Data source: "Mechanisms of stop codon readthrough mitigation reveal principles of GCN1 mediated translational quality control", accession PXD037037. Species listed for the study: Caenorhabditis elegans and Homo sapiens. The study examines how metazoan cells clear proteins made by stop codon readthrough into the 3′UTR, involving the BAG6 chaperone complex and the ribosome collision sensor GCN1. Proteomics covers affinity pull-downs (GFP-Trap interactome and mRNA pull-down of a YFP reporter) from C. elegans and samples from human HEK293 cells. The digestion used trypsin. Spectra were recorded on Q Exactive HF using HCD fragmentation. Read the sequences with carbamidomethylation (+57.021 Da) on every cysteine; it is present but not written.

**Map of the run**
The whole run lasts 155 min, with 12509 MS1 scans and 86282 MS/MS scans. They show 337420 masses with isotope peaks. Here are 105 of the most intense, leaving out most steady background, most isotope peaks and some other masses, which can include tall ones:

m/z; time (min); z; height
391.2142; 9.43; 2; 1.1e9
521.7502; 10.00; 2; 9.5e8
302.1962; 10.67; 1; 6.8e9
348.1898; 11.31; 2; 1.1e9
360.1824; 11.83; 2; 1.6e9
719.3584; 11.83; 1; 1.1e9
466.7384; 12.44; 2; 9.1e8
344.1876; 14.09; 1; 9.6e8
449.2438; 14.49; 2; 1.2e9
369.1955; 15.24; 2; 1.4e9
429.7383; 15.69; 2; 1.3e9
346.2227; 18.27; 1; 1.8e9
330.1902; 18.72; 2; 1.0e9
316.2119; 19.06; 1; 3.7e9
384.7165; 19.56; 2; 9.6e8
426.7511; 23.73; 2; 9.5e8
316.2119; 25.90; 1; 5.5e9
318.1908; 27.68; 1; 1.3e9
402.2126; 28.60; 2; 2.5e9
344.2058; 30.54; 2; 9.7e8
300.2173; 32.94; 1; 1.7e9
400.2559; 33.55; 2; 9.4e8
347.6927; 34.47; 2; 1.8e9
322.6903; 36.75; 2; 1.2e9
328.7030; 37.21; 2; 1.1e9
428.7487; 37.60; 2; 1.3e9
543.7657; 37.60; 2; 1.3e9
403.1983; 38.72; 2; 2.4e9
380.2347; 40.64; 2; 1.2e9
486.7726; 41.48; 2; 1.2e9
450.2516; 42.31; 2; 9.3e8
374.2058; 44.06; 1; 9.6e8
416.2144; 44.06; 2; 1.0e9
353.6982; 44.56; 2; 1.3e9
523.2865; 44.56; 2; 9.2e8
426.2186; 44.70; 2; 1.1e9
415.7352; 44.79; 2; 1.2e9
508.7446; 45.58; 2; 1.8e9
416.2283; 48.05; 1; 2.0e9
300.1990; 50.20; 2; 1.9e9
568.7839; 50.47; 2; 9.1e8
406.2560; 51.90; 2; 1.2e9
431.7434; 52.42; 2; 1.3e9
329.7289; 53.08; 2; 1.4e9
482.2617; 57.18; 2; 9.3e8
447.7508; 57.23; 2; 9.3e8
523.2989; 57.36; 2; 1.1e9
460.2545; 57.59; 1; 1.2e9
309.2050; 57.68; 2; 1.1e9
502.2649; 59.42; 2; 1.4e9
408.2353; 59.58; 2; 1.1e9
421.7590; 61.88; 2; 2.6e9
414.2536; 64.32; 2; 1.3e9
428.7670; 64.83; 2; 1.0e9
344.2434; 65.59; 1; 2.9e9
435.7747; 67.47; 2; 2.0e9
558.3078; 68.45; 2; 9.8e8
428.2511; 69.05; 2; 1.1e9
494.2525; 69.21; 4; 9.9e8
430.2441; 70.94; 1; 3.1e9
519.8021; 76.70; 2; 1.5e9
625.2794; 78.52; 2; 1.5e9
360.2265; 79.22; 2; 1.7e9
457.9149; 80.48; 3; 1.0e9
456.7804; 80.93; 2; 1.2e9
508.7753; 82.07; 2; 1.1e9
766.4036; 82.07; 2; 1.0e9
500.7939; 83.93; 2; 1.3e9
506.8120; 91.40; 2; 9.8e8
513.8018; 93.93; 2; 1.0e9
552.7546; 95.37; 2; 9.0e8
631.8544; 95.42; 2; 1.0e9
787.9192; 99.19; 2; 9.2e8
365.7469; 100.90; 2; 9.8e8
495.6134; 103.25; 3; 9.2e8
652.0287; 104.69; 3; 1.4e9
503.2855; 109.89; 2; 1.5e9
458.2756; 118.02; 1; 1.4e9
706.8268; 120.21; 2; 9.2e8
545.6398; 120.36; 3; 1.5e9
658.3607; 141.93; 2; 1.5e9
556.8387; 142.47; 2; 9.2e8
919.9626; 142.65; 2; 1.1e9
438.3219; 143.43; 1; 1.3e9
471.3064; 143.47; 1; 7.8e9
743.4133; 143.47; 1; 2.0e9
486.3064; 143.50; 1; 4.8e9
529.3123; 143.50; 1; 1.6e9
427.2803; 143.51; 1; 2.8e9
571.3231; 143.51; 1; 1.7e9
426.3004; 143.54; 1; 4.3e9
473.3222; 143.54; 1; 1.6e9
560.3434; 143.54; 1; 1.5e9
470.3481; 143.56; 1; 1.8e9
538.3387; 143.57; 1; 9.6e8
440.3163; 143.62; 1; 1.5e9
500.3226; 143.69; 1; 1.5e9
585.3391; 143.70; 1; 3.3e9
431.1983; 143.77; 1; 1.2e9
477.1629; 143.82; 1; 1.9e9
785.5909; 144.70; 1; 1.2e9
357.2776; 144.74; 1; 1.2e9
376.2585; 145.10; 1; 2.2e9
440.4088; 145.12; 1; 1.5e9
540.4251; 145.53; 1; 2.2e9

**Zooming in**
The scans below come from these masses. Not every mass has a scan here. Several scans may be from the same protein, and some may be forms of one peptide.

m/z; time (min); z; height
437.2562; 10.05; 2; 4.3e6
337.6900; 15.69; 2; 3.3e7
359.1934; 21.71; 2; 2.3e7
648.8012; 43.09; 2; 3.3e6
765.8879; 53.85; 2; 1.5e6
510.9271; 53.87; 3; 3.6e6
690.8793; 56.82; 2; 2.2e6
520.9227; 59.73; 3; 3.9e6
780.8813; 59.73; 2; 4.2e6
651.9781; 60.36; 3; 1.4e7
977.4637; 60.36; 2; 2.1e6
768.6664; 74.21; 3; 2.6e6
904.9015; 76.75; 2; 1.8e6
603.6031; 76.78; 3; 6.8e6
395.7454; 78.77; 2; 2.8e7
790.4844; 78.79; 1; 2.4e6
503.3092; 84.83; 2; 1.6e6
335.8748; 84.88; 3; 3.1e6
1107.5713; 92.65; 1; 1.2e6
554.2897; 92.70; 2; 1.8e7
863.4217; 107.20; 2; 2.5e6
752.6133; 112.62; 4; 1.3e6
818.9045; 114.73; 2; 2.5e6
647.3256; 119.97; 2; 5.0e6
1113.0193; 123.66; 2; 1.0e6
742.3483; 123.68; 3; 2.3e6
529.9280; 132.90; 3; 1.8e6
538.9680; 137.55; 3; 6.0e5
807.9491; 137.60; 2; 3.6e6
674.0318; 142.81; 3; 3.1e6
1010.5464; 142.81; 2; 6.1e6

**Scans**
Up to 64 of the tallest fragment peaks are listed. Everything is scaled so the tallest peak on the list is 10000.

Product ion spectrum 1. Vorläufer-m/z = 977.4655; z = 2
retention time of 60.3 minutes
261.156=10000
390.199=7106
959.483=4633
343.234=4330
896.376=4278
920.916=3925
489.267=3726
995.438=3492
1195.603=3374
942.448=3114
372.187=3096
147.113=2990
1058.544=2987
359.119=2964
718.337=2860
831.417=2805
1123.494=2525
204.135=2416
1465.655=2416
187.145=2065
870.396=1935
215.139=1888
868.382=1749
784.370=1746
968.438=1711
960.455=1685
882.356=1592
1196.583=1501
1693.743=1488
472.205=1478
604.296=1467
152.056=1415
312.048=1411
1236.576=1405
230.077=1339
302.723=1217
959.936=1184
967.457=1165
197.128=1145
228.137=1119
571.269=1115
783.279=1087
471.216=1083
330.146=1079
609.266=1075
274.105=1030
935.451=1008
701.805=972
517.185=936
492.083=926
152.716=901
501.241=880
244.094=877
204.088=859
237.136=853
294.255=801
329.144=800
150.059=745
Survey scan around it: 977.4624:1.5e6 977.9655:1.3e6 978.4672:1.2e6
Peak labels:
147.113,y1 +K
204.135,y2 +G
261.156,y3 +G
390.199,y4 +E
489.267,y5 +V
604.296,y6 +D
718.337,y7 +N
831.417,y8 +L
959.483,y9 +Q
1058.544,y10 +V
1195.603,y11 +H
784.370,y14++ +NEE
870.396,y16++ +GD
920.916,y17++ +T
215.139,b2 +IT
896.376,b8
995.438,b9 +V
1123.494,b10 +Q
1236.576,b11 +L
1465.655,b13 +ND
1693.743,b15 +VE
372.187,y4-H2O
942.448,y9-NH3
197.128,b2-H2O
187.145,a2
868.382,a8
230.077,internal DN
237.136,internal HV
244.094,internal NE
274.105,internal TGD
329.144,internal NDV
359.119,internal DNE
471.216,internal QLND
Putative peptide: ITGDNEEHVQLNDVEGGK (very high, 99%)
Source protein: Serine incorporator (CELE_R11H6.2, O45719)

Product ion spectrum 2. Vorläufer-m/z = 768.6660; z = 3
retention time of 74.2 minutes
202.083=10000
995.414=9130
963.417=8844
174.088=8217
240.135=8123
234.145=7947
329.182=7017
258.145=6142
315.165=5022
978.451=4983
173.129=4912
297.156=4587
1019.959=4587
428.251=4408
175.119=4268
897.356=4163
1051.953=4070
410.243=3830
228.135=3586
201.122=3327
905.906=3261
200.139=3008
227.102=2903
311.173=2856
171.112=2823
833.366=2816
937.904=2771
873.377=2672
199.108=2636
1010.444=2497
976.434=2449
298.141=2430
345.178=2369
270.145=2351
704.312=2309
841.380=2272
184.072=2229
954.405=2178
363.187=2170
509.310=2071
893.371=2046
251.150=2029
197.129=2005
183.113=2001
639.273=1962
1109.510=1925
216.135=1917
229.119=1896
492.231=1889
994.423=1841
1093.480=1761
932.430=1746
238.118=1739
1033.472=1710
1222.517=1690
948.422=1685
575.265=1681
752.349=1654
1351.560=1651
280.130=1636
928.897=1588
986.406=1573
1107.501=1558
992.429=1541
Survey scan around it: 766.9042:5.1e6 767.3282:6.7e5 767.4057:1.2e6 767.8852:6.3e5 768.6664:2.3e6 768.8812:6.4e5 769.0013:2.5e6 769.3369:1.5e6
Peak labels:
234.145,y2 +SK
363.187,y3 +E
492.231,y4 +E
639.273,y5 +M(+15.99)
897.356,y7 +EE
873.377,y14++
937.904,y15++ +E
995.414,y16++ +D
1051.953,y17++ +I
202.083,b2 +NS
315.165,b3 +I
704.312,b12++
833.366,b14++ +EE
216.135,y2-H2O
345.178,y3-H2O
575.265,y5-CH4SO
1033.472,y9-CH4SO
841.380,y14-CH4SO++
905.906,y15-CH4SO++
928.897,y15-H2O++
963.417,y16-CH4SO++
986.406,y16-H2O++
1019.959,y17-CH4SO++
184.072,b2-H2O
297.156,b3-H2O
298.141,b3-NH3
174.088,a2
Putative peptide: NSIDESERFETVEEM(+15.99)EESK (very high, 99%)
Source protein: Transcellular chaperone signaling (X)cross tissue (txt-6, B1GRJ8)

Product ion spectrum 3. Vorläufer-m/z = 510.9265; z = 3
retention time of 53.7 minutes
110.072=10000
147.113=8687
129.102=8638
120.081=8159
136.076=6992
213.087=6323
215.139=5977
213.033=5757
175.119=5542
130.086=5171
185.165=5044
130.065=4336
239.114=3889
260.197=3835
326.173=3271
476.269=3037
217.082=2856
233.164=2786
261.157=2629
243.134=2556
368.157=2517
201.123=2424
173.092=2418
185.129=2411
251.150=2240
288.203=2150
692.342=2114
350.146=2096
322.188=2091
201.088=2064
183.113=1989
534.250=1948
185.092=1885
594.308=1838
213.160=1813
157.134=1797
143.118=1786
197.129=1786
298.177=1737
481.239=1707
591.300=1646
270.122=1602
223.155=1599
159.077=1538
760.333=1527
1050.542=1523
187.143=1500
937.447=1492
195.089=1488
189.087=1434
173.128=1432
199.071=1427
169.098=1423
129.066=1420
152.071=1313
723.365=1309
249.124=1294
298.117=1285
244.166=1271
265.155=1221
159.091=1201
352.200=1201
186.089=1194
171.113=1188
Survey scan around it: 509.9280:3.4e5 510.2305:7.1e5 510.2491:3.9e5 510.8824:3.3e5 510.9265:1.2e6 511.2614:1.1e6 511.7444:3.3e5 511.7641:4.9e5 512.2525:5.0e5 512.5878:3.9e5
Peak labels:
147.113,y1 +K
260.197,y2 +L
476.269,y4 +SE
591.300,y5 +D
692.342,y6 +T
937.447,y9 +SGT
1050.542,y10 +L
594.308,y11++ +H
243.134,b2 +LE
481.239,b4 +TH
129.102,y1-H2O
130.086,y1-NH3
326.173,b3-H2O
215.139,a2
350.146,internal ETH-H2O
352.200,internal THL
368.157,internal ETH
110.072,Imm-H
Putative peptide: LETHLSGTTDSELK (very high, 99%)
Source protein: Transcellular chaperone signaling (X)cross tissue (txt-6, B1GRJ8)

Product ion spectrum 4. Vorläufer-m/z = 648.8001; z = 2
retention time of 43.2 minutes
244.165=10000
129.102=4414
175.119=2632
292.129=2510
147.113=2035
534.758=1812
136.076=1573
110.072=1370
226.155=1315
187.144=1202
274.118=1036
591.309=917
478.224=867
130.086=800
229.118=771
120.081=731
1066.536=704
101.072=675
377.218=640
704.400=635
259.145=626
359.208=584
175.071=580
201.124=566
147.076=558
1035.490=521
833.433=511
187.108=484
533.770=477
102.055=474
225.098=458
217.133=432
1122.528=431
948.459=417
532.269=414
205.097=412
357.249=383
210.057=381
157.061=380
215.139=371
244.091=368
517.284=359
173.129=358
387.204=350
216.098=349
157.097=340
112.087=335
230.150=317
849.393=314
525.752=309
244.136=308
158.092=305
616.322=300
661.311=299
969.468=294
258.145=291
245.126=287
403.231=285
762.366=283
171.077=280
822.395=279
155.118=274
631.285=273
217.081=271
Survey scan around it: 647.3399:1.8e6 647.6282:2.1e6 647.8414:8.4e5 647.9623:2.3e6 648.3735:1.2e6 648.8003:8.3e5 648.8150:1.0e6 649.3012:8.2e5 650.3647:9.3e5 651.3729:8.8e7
Peak labels:
175.119,y1 +R
478.224,y4 +SSE
591.309,y5 +I
704.400,y6 +L
833.433,y7 +E
948.459,y8 +D
1035.490,y9 +S
1122.528,y10 +S
175.071,b2 +SS
158.092,y1-NH3
157.061,b2-H2O
244.091,b3-H2O
147.076,a2
102.055,Imm-E
112.087,Imm-R-NH3
Putative peptide: SSSSDELISSER (very high, 99%)
Source protein: EGF-like domain-containing protein (CELE_Y51F10.3, Q8WTJ9)
Further peaks fit a co-eluting peptide: TISHSQYQM(+15.99)STEEIDR [z=3] - b2 215.139, y3 403.231, y4 532.269, y5 661.311, y6 762.366, y7 849.393

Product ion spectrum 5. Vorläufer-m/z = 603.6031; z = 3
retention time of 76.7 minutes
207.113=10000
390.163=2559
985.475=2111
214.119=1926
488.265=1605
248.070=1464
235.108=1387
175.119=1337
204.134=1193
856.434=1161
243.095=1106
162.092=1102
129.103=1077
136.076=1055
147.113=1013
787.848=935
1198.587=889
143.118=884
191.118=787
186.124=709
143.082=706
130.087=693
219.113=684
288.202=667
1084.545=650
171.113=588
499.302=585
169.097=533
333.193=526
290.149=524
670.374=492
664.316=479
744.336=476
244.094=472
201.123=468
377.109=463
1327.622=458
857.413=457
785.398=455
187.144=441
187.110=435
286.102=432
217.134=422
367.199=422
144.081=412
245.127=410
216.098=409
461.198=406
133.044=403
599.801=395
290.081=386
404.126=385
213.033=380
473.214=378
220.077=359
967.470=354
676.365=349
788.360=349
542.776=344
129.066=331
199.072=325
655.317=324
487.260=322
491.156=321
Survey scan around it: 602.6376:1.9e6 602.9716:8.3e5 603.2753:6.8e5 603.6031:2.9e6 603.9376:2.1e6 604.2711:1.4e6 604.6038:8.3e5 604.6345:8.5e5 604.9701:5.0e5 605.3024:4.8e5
Peak labels:
147.113,y1 +K
204.134,y2 +G
367.199,y3 +Y
670.374,y5 +RF
785.398,y6 +D
856.434,y7 +A
985.475,y8 +E
1084.545,y9 +V
542.776,y9++
1198.587,y10 +N
599.801,y10++
1327.622,y11 +E
664.316,y11++
744.336,y12++ +C
787.848,y13++ +S
235.108,b2 +SF
129.103,y1-H2O
130.087,y1-NH3
186.124,y2-H2O
187.110,y2-NH3
967.470,y8-H2O
655.317,y11-H2O++
207.113,a2
214.119,internal NV
216.098,internal EN-CO
220.077,internal SC-CO
244.094,internal EN
248.070,internal SC
290.081,internal CE
404.126,internal CEN
491.156,internal SCEN
133.044,Imm-C(cam)
136.076,Imm-Y
Putative peptide: SFSCENVEADRFYGK (very high, 99%)
Source protein: ABC-type antigen peptide transporter (haf-4, Q9TZD9)

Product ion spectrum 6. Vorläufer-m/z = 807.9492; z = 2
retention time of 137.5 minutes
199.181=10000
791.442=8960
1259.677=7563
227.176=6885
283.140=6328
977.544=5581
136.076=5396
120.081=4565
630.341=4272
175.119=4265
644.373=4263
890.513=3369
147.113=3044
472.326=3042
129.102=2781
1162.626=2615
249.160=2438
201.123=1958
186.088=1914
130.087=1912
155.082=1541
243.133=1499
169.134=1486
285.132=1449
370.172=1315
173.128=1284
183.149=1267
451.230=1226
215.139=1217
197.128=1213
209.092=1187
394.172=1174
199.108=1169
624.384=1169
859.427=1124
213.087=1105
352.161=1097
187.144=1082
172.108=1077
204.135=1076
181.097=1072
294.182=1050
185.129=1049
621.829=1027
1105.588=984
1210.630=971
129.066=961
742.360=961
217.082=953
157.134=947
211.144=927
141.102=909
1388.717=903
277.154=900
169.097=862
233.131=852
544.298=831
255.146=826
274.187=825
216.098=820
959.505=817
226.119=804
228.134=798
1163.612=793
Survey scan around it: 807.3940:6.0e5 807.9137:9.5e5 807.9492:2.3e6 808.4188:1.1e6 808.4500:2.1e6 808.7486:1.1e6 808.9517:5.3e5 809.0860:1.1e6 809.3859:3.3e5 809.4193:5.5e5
Peak labels:
175.119,y1 +R
274.187,y2 +V
472.326,y4 +VV
644.373,y6 +GD
791.442,y7 +F
890.513,y8 +V
977.544,y9 +S
1162.626,y11 +GQ
1259.677,y12 +P
630.341,y12++
1388.717,y13 +E
227.176,b2 +LI
544.298,y10-H2O++
621.829,y12-NH3++
199.181,a2
155.082,internal PG
186.088,internal GQ
215.139,internal IE-CO
216.098,internal QS
243.133,internal IE
283.140,internal PGQ
370.172,internal PGQS
120.081,Imm-F
Putative peptide: LIEPGQSVFGDVVVR (very high, 99%)
Source protein: GPI mannosyltransferase pigv-1 (pigv-1, O02164)

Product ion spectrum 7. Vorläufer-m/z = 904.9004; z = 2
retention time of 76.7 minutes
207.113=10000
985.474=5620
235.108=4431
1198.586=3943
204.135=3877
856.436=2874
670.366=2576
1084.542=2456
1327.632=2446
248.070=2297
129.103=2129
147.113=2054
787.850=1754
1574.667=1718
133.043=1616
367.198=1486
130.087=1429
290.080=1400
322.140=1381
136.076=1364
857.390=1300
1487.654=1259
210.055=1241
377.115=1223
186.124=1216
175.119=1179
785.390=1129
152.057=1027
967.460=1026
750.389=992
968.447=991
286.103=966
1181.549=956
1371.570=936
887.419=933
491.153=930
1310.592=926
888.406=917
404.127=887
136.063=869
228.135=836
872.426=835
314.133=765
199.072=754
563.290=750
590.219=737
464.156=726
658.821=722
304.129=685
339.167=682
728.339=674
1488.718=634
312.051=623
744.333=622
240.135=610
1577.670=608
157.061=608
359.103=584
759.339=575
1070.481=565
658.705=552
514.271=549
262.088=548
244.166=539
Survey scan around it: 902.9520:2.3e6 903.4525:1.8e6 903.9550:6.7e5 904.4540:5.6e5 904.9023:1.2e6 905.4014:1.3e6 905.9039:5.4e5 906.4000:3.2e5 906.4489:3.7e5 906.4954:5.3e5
Same neutral mass as scan 5, at another charge and at about the same time. The peaks in common include scan 5's y6, y7, y8, y9, y10, y11, y12++ and y13++.
Peak labels:
147.113,y1 +K
204.135,y2 +G
367.198,y3 +Y
514.271,y4 +F
670.366,y5 +R
785.390,y6 +D
856.436,y7 +A
985.474,y8 +E
1084.542,y9 +V
1198.586,y10 +N
1327.632,y11 +E
1487.654,y12 +C
744.333,y12++
787.850,y13++ +S
235.108,b2 +SF
322.140,b3 +S
129.103,y1-H2O
130.087,y1-NH3
186.124,y2-H2O
967.460,y8-H2O
968.447,y8-NH3
1181.549,y10-NH3
1310.592,y11-NH3
304.129,b3-H2O
464.156,b4-H2O
207.113,a2
248.070,internal SC
262.088,internal CE-CO
290.080,internal CE
359.103,internal SCE-H2O
377.115,internal SCE
404.127,internal CEN
491.153,internal SCEN
133.043,Imm-C(cam)
136.076,Imm-Y
Putative peptide: SFSCENVEADRFYGK (very high, 99%)
Source protein: ABC-type antigen peptide transporter (haf-4, Q9TZD9)

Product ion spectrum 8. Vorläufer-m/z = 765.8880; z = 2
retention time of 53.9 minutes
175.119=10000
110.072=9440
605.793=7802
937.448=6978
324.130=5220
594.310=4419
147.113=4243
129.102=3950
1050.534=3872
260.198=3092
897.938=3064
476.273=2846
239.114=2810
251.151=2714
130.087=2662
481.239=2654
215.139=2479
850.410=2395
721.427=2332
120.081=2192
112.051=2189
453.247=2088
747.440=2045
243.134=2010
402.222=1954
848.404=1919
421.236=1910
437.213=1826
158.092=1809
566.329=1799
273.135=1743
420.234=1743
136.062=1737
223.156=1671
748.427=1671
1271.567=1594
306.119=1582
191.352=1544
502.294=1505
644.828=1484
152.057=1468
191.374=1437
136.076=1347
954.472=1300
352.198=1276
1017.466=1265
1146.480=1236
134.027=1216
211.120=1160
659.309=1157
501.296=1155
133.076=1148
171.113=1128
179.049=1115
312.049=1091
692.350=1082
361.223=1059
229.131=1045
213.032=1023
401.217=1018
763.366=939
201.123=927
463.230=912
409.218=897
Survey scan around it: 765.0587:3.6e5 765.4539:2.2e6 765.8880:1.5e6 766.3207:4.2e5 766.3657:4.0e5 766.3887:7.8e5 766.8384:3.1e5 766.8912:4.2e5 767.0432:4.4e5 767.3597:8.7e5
The same neutral mass as scan 3, in a different charge state and at about the same time. Recurring here: scan 3's b4, y1, y2, y4, y6, y9, y10 and y11++.
Peak labels:
147.113,y1 +K
260.198,y2 +L
476.273,y4 +SE
692.350,y6 +TD
850.410,y8 +GT
937.448,y9 +S
1050.534,y10 +L
594.310,y11++ +H
644.828,y12++ +T
243.134,b2 +LE
481.239,b4 +TH
1271.567,b12
129.102,y1-H2O
130.087,y1-NH3
463.230,b4-H2O
215.139,a2
453.247,a4
352.198,internal THL
110.072,Imm-H
Putative peptide: LETHLSGTTDSELK (very high, 99%)
Source protein: Transcellular chaperone signaling (X)cross tissue (txt-6, B1GRJ8)

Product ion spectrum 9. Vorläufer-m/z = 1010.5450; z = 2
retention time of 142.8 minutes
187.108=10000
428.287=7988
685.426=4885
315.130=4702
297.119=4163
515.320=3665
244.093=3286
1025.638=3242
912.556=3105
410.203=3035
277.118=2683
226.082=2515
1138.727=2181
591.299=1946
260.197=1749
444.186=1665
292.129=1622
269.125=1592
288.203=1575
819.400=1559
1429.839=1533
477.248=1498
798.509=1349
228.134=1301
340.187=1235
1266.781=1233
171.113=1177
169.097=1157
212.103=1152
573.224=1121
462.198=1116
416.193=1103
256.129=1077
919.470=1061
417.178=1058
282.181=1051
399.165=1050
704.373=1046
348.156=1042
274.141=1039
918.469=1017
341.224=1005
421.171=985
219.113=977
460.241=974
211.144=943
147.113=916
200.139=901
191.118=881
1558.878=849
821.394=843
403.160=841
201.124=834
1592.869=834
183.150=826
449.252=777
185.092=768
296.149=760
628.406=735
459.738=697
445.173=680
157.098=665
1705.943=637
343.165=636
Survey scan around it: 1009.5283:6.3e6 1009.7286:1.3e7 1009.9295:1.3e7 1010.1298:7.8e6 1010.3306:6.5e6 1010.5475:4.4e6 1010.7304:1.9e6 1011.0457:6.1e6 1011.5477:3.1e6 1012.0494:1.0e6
Peak labels:
147.113,y1 +K
260.197,y2 +L
428.287,y4 +PA
515.320,y5 +S
628.406,y6 +L
685.426,y7 +G
798.509,y8 +I
912.556,y9 +N
1025.638,y10 +I
1138.727,y11 +I
1266.781,y12 +Q
1429.839,y13 +Y
1558.878,y14 +E
1705.943,y15 +F
244.093,b2 +EN
315.130,b3 +A
462.198,b4 +F
226.082,b2-H2O
297.119,b3-H2O
444.186,b4-H2O
445.173,b4-NH3
573.224,b5-H2O
157.098,internal SP-CO
169.097,internal PA
171.113,internal IG
185.092,internal SP
191.118,internal AF-CO
200.139,internal IN-CO
201.124,internal LS
219.113,internal AF
228.134,internal IN
256.129,internal SPA
277.118,internal FE
282.181,internal PAL
292.129,internal YQ
348.156,internal AFE
403.160,internal EYQ-H2O
421.171,internal EYQ
Putative peptide: ENAFEYQIINIGLSPALK (very high, 99%)
Source protein: Translocon-associated protein subunit beta (CELE_K08F4.3, Q21352)

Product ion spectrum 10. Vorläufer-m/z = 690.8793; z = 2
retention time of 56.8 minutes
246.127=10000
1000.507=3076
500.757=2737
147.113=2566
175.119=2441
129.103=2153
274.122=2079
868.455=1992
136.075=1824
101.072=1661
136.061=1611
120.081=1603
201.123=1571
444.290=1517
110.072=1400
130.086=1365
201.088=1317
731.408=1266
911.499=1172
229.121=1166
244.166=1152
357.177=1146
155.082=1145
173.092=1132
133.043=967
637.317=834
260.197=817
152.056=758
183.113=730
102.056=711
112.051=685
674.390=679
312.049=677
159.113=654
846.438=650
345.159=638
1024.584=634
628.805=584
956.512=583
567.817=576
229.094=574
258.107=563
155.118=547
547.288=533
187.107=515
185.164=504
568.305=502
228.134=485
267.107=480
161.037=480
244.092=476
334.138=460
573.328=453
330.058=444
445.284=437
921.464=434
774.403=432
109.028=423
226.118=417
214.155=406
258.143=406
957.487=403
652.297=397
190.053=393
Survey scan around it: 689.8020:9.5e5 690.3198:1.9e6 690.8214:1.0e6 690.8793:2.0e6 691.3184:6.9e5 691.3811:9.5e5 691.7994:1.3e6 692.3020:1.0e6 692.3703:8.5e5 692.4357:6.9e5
Peak labels:
147.113,y1 +K
260.197,y2 +L
911.499,y8
1024.584,y9 +I
229.121,b2 +VE
357.177,b3 +Q
129.103,y1-H2O
130.086,y1-NH3
567.817,y10-H2O++
568.305,y10-NH3++
201.123,a2
101.072,Imm-Q
102.056,Imm-E
110.072,Imm-H
Putative peptide: VEQIGNHETLLK (high, 90%)
Source protein: ABC-type antigen peptide transporter (haf-4, Q9TZD9)

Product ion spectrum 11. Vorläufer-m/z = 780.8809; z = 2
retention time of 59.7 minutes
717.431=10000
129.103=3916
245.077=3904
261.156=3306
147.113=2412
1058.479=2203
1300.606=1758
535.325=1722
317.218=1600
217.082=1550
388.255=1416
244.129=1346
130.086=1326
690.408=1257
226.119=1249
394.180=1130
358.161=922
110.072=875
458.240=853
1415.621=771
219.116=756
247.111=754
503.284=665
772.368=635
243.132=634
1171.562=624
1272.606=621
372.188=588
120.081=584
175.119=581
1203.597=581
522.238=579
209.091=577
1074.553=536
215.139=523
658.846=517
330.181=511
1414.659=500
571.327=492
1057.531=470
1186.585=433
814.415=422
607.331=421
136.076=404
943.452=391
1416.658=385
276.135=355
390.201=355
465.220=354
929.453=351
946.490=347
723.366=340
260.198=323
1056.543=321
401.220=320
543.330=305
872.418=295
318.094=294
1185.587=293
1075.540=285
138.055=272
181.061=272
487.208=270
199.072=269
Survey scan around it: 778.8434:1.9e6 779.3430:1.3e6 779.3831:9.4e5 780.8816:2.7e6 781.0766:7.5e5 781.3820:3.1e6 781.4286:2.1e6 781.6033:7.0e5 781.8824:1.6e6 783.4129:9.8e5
Peak labels:
147.113,y1 +K
261.156,y2 +N
390.201,y3 +E
503.284,y4 +L
946.490,y8
1074.553,y9 +Q
1203.597,y10 +E
658.846,y11++ +L
723.366,y12++ +E
245.077,b2 +DE
358.161,b3 +L
487.208,b4 +E
872.418,b7 +QTR
943.452,b8 +A
1058.479,b9 +D
1171.562,b10 +L
1300.606,b11 +E
1414.659,b12 +N
129.103,y1-H2O
130.086,y1-NH3
244.129,y2-NH3
372.188,y3-H2O
1056.543,y9-H2O
1057.531,y9-NH3
1185.587,y10-H2O
1186.585,y10-NH3
217.082,a2
1272.606,a11
772.368,p-NH3++
215.139,internal EL-CO
243.132,internal EL
Putative peptide: DELEQTRADLENK (very high, 99%)
Source protein: MYND-type domain-containing protein (bra-2, O01918)

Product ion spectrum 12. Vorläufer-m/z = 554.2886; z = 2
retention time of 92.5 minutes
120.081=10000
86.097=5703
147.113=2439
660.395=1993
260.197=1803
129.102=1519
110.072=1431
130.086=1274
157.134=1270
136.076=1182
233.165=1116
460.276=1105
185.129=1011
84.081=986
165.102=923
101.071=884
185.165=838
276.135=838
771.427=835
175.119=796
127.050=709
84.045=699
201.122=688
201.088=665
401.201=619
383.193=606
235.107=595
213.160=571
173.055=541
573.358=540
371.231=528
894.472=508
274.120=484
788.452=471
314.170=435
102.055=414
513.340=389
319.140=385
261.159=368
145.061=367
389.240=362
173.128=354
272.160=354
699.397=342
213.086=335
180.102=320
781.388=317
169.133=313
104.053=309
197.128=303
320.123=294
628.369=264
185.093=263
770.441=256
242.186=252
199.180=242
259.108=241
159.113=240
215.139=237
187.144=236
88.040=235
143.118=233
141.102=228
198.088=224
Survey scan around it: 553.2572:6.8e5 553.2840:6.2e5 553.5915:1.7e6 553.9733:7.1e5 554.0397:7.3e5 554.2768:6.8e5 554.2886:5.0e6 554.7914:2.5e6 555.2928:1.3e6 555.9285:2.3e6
Peak labels:
147.113,y1 +K
260.197,y2 +L
389.240,y3 +E
460.276,y4 +A
573.358,y5 +I
660.395,y6 +S
788.452,y7 +Q
173.055,b2 +GD
320.123,b3 +F
129.102,y1-H2O
130.086,y1-NH3
242.186,y2-H2O
371.231,y3-H2O
770.441,y7-H2O
771.427,y7-NH3
145.061,a2
157.134,internal IA-CO
173.128,internal SI-CO
185.129,internal IA
201.088,internal AE
201.122,internal SI
272.160,internal SIA
276.135,internal FQ
314.170,internal IAE
401.201,internal SIAE
84.045,Imm-E-H2O
84.081,Imm-K-NH3
86.097,Imm-L/I
88.040,Imm-D
101.071,Imm-Q
102.055,Imm-E
120.081,Imm-F
Putative peptide: GDFQSIAELK (very high, 99%)
Source protein: EF-hand domain-containing protein (pbo-1, Q9N2Y1)

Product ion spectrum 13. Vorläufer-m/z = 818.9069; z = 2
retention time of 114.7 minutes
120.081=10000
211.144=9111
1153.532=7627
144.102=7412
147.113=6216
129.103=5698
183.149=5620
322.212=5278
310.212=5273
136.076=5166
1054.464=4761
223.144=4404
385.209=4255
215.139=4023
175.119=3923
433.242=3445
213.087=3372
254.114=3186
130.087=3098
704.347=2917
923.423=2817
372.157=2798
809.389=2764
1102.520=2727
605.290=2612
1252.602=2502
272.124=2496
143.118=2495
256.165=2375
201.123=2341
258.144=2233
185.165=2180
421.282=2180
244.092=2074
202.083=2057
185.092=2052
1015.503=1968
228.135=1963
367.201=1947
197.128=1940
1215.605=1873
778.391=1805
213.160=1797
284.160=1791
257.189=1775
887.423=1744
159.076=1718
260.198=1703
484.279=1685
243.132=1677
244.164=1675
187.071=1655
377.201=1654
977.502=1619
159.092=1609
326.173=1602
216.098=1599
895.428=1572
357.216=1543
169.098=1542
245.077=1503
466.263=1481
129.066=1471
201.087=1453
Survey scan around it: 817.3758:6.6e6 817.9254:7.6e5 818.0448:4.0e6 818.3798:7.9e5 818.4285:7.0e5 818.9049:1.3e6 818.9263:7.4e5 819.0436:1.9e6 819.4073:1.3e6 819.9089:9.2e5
Peak labels:
147.113,y1 +K
433.242,y4 +GTQ
605.290,y6 +GD
923.423,y9 +NGF
1054.464,y10 +M
1153.532,y11 +V
1252.602,y12 +V
272.124,b3 +SSP
385.209,b4 +L
484.279,b5 +V
129.103,y1-H2O
130.087,y1-NH3
258.144,y2-NH3
254.114,b3-H2O
367.201,b4-H2O
466.263,b5-H2O
1015.503,b10-NH3
357.216,a4
310.212,internal PLV
120.081,Imm-F
Putative peptide: SSPLVVMNGFGDGTQK (very high, 99%)
Source protein: Brix domain-containing protein (lpd-6, O44991)

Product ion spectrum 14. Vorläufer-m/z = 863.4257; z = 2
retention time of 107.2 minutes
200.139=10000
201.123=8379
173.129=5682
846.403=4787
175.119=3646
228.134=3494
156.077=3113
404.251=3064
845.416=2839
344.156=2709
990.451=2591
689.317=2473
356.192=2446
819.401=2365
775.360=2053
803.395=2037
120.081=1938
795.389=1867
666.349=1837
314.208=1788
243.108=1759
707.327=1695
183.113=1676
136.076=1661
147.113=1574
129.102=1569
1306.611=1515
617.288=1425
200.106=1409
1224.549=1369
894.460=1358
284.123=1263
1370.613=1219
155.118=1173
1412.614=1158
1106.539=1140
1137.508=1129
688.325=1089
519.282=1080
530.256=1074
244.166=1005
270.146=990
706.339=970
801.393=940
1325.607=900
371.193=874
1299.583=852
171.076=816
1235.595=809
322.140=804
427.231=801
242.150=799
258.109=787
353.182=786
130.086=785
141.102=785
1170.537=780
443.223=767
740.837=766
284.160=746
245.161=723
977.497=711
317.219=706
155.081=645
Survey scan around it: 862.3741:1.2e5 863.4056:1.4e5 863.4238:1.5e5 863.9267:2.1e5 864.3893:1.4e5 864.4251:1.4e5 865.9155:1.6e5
Peak labels:
156.077,y1 +H
243.108,y2 +S
344.156,y3 +T
443.223,y4 +V
530.256,y5 +S
617.288,y6 +S
688.325,y7 +A
775.360,y8 +S
990.451,y10 +SQ
1137.508,y11 +F
1224.549,y12 +S
1325.607,y13 +T
1412.614,y14 +S
201.123,b2 +SL
314.208,b3 +L
183.113,b2-H2O
173.129,a2
322.140,internal SFS
120.081,Imm-F
Putative peptide: SLLSTSFSQSASSVTSH (high, 90%)
Source protein: ABC-type antigen peptide transporter (haf-4, Q9TZD9)

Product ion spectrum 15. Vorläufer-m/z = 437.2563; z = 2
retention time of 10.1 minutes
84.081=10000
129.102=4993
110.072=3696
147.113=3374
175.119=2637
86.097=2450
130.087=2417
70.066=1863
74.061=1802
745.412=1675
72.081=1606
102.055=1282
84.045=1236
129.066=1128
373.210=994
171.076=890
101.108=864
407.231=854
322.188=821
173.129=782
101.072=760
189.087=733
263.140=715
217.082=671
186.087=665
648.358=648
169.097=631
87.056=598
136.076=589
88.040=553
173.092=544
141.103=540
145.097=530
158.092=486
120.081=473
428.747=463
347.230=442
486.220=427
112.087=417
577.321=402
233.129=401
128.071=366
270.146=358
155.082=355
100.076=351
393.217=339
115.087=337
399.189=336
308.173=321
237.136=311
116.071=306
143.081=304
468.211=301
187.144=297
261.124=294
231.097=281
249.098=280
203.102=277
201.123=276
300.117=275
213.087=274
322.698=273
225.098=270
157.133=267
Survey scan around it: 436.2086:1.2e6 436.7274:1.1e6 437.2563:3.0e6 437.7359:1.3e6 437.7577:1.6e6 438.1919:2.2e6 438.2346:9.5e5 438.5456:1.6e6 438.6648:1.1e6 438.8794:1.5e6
Peak labels:
147.113,y1 +K
347.230,y3 +SL
577.321,y5 +TE
648.358,y6 +A
745.412,y7 +P
373.210,y7++
129.102,y1-H2O
130.087,y1-NH3
101.108,a1
428.747,p-NH3++
270.146,internal PAT
399.189,internal PATE
486.220,internal PATES
70.066,Imm-P
74.061,Imm-T
84.045,Imm-E-H2O
84.081,Imm-K-NH3
86.097,Imm-L/I
102.055,Imm-E
Putative peptide: KPATESLK (very high, 99%)
Source protein: Peroxin-14 (CELE_H43I07.1, A0A168H995)

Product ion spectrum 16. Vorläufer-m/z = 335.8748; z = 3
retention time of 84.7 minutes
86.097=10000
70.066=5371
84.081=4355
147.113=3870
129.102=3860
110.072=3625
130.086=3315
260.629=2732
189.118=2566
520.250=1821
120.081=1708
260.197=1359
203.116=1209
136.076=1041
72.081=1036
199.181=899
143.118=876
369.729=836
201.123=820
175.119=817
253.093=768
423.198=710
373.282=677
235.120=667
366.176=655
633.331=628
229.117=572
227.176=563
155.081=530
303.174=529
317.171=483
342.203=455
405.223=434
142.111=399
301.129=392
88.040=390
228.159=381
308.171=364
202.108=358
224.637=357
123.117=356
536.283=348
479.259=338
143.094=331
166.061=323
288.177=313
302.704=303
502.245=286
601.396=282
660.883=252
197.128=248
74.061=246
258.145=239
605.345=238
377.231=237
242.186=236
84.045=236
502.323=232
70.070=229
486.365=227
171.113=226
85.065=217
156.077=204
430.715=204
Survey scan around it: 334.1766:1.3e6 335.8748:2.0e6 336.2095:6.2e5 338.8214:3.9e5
Peak labels:
147.113,y1 +K
74.061,y1++
260.197,y2 +L
373.282,y3 +L
486.365,y4 +I
601.396,y5 +D
369.729,y6++ +H
155.081,b2 +PG
405.223,b4 +LH
203.116,b4++
520.250,b5 +D
260.629,b5++
633.331,b6 +I
317.171,b6++
129.102,y1-H2O
130.086,y1-NH3
242.186,y2-H2O
502.245,b5-H2O
377.231,a4
143.118,internal GL-CO
171.113,internal GL
199.181,internal IL-CO
201.123,internal DI-CO
227.176,internal IL
229.117,internal DI
253.093,internal HD
308.171,internal GLH
342.203,internal DIL
366.176,internal LHD
423.198,internal GLHD
479.259,internal LHDI
70.066,Imm-P
84.081,Imm-K-NH3
86.097,Imm-L/I
88.040,Imm-D
110.072,Imm-H
Putative peptide: PGLHDILLK (very high, 99%)
Source protein: EGF-like domain-containing protein (CELE_Y51F10.3, Q8WTJ9)

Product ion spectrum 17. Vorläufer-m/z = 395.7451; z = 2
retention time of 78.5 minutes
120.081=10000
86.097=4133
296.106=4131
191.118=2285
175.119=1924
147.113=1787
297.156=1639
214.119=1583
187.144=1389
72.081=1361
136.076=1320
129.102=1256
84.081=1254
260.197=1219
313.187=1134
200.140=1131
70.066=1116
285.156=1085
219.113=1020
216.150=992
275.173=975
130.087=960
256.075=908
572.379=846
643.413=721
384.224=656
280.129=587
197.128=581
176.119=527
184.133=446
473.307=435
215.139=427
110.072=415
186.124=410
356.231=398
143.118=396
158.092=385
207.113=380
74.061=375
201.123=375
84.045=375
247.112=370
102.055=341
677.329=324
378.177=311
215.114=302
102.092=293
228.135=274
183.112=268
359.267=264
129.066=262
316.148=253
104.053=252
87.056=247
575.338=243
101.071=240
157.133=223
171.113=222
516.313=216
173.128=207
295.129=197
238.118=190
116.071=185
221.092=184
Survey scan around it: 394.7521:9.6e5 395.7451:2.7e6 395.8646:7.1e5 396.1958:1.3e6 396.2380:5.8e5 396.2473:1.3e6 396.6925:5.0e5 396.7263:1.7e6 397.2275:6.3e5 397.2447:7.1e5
Peak labels:
147.113,y1 +K
260.197,y2 +I
359.267,y3 +V
473.307,y4 +N
572.379,y5 +V
643.413,y6 +A
219.113,b2 +FA
129.102,y1-H2O
130.087,y1-NH3
191.118,a2
143.118,internal AV-CO
171.113,internal AV
186.124,internal VN-CO
214.119,internal VN
285.156,internal AVN
313.187,internal VNV
384.224,internal AVNV
72.081,Imm-V
84.081,Imm-K-NH3
86.097,Imm-L/I
87.056,Imm-N
120.081,Imm-F
Putative peptide: FAVNVIK (very high, 99%)
Source protein: Short/branched chain specific acyl-CoA dehydrogenase, mitochondrial (acdh-3, O44549)

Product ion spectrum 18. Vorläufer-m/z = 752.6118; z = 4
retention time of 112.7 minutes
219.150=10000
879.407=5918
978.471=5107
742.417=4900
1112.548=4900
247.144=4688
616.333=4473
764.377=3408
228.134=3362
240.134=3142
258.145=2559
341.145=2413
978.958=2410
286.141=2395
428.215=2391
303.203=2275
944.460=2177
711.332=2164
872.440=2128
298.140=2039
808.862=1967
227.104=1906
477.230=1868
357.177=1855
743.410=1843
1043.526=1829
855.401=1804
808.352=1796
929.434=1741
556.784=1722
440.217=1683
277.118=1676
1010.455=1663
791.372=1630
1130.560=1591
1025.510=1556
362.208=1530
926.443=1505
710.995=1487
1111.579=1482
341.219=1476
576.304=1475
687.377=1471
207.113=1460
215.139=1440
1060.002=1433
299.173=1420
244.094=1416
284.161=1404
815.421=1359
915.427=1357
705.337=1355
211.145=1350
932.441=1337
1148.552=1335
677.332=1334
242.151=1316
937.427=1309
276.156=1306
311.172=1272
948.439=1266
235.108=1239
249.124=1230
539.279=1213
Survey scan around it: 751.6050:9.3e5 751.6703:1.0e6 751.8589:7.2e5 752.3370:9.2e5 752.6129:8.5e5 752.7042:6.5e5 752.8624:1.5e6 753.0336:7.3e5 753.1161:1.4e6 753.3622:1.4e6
Peak labels:
303.203,y3 +VGK
742.417,y7
247.144,b2 +VF
978.471,b16++
1060.002,b17++ +Y
219.150,a2
341.145,internal PEN
440.217,internal PENV
Putative peptide: VFEYIDREPQIQHNGEYM(+15.99)PENVVGK (low, 60%)
Source protein: ABC-type antigen peptide transporter (haf-4, Q9TZD9), if the peptide is right
Further peaks fit a co-eluting peptide: LAFVSHDSSVSFVDSTVDSQK [z=3] - y4 477.230, y5 576.304, y7 764.377, y8 879.407, b10 1043.526, b11 1130.560

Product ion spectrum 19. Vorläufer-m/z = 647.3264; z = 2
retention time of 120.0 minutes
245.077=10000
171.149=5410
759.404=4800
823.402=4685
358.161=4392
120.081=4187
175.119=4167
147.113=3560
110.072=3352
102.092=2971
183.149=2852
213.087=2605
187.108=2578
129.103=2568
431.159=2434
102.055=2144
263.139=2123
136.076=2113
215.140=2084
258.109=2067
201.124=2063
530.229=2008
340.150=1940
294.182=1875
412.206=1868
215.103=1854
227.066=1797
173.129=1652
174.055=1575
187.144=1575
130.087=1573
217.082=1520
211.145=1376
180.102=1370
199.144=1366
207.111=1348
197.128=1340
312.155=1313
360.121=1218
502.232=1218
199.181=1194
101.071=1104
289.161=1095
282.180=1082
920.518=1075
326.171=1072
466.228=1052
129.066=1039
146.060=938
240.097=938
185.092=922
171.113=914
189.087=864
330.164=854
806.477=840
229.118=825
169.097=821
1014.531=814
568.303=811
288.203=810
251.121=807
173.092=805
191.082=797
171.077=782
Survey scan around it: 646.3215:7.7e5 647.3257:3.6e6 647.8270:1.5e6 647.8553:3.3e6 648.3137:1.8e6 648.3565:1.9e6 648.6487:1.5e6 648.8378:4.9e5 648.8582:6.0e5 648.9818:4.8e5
Peak labels:
147.113,y1 +K
294.182,y2 +F
823.402,y7
412.206,y7++
245.077,b2 +ED
358.161,b3 +L
568.303,b5 +LP
129.103,y1-H2O
130.087,y1-NH3
759.404,y7-CH4SO
227.066,b2-H2O
340.150,b3-H2O
102.055,a1
217.082,a2
330.164,a3
326.171,internal LPD
360.121,internal PDM(+15.99)
431.159,internal PDM(+15.99)A
530.229,internal PDM(+15.99)AV
120.081,Imm-F
Putative peptide: EDLLPDM(+15.99)AVFK (very high, 99%)
Source protein: Isobutyryl-CoA dehydrogenase, mitochondrial (acdh-9, Q95YB2)

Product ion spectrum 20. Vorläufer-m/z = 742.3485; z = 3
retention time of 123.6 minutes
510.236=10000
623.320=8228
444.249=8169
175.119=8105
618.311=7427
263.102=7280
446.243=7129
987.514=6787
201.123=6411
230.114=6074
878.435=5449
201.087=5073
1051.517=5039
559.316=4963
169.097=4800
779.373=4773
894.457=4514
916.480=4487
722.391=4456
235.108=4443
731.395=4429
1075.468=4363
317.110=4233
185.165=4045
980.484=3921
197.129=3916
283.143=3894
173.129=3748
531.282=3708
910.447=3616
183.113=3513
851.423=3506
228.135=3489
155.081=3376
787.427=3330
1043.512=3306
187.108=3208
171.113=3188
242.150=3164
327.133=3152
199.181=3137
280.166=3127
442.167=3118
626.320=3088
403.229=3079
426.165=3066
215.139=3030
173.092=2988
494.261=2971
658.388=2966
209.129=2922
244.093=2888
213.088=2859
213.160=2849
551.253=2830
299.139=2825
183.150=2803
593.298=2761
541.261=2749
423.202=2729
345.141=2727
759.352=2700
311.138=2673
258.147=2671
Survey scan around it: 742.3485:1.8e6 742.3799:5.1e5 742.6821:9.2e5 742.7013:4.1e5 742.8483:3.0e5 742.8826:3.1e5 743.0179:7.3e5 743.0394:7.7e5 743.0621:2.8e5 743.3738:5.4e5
Peak labels:
175.119,y1 +R
423.202,y3 +TM(+15.99)
510.236,y4 +S
623.320,y5 +L
722.391,y6 +V
851.423,y7 +E
980.484,y8 +E
1051.517,y9 +A
230.114,b2 +TQ
345.141,b3 +D
759.352,b7
1075.468,b10 +SND
658.388,y6-CH4SO
916.480,y8-CH4SO
987.514,y9-CH4SO
213.088,b2-NH3
327.133,b3-H2O
541.261,b5-H2O
317.110,internal SND
Putative peptide: TQDTIAESNDVAEEVLSTM(+15.99)R (very high, 99%)
Source protein: ABC-type antigen peptide transporter (haf-4, Q9TZD9)

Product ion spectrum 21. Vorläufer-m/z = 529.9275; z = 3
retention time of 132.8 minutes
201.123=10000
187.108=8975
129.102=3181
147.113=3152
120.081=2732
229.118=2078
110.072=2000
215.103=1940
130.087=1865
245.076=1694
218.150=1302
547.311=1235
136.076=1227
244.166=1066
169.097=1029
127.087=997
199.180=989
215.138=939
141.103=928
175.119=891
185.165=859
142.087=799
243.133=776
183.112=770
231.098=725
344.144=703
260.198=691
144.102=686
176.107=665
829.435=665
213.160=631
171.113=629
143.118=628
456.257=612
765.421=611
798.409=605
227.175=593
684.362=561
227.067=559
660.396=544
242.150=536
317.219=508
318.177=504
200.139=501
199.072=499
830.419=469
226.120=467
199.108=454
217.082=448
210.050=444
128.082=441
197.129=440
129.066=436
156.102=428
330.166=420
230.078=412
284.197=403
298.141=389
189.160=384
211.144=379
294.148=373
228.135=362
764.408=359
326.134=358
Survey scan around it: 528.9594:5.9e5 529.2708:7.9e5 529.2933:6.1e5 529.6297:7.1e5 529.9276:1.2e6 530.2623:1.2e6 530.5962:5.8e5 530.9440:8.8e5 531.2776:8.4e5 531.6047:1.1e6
Peak labels:
147.113,y1 +K
218.150,y2 +A
183.112,y3++ +F
215.103,b2 +DV
344.144,b3 +E
129.102,y1-H2O
130.087,y1-NH3
200.139,y2-H2O
201.123,y2-NH3
326.134,b3-H2O
187.108,a2
185.165,internal VL-CO
213.160,internal VL
215.138,internal LE-CO
217.082,internal ED-CO
227.067,internal ED-H2O
229.118,internal VE
243.133,internal LE
245.076,internal ED
110.072,Imm-H
120.081,Imm-F
Putative peptide: DVEDVLEAAH(+15.99)QFAK (very low, 30%)
Source protein: Isobutyryl-CoA dehydrogenase, mitochondrial (acdh-9, Q95YB2), if the peptide is right

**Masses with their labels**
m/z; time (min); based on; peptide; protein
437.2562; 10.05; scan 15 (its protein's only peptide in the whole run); KPATESLK; Peroxin-14 (A0A168H995) (rests on one peptide)
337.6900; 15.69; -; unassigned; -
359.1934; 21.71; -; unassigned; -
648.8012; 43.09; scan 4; SSSSDELISSER; EGF-like domain-containing protein (Q8WTJ9)
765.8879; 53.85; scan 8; LETHLSGTTDSELK; txt-6
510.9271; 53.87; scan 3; LETHLSGTTDSELK; txt-6
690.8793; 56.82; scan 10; VEQIGNHETLLK; haf-4
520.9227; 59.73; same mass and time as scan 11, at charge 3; DELEQTRADLENK; bra-2
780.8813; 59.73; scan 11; DELEQTRADLENK; bra-2
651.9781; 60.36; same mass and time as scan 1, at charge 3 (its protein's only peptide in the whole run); ITGDNEEHVQLNDVEGGK; Serine incorporator (O45719) (rests on one peptide)
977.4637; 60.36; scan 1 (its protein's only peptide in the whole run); ITGDNEEHVQLNDVEGGK; Serine incorporator (O45719) (rests on one peptide)
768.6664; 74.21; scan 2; NSIDESERFETVEEM(+15.99)EESK; txt-6
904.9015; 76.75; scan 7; SFSCENVEADRFYGK; haf-4
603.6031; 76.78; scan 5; SFSCENVEADRFYGK; haf-4
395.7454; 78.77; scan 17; FAVNVIK; acdh-3
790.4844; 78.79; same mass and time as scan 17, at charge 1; FAVNVIK; acdh-3
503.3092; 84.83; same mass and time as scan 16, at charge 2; PGLHDILLK; EGF-like domain-containing protein (Q8WTJ9)
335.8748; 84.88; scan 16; PGLHDILLK; EGF-like domain-containing protein (Q8WTJ9)
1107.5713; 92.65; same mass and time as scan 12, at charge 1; GDFQSIAELK; pbo-1
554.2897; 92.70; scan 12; GDFQSIAELK; pbo-1
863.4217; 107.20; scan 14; SLLSTSFSQSASSVTSH; haf-4
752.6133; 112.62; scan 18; VFEYIDREPQIQHNGEYM(+15.99)PENVVGK (uncertain); haf-4, if the peptide is right
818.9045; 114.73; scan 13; SSPLVVMNGFGDGTQK; lpd-6
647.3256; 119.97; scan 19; EDLLPDM(+15.99)AVFK; acdh-9
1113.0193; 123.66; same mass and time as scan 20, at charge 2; TQDTIAESNDVAEEVLSTM(+15.99)R; haf-4
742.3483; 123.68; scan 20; TQDTIAESNDVAEEVLSTM(+15.99)R; haf-4
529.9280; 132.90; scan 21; DVEDVLEAAH(+15.99)QFAK (only a guess); acdh-9, if the peptide is right
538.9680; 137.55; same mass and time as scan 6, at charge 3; LIEPGQSVFGDVVVR; pigv-1
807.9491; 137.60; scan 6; LIEPGQSVFGDVVVR; pigv-1
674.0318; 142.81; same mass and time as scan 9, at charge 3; ENAFEYQIINIGLSPALK; Translocon-associated protein subunit beta (Q21352)
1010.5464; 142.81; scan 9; ENAFEYQIINIGLSPALK; Translocon-associated protein subunit beta (Q21352)

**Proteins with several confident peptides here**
- Scans 2, 3 and 8: 2 peptides of Transcellular chaperone signaling (X)cross tissue (txt-6, B1GRJ8). These scans cover residues 106-119 and 182-200 of its 224 residues.
- Scans 4 and 16: 2 peptides of EGF-like domain-containing protein (CELE_Y51F10.3, Q8WTJ9). These scans cover residues 41-49 and 249-260 of its 337 residues.
- Scans 5, 7, 10, 14 and 20: 4 peptides of ABC-type antigen peptide transporter (haf-4, Q9TZD9). These scans cover residues 351-370, 374-388, 711-722 and 771-787 of its 787 residues. Scan 18 may belong here too.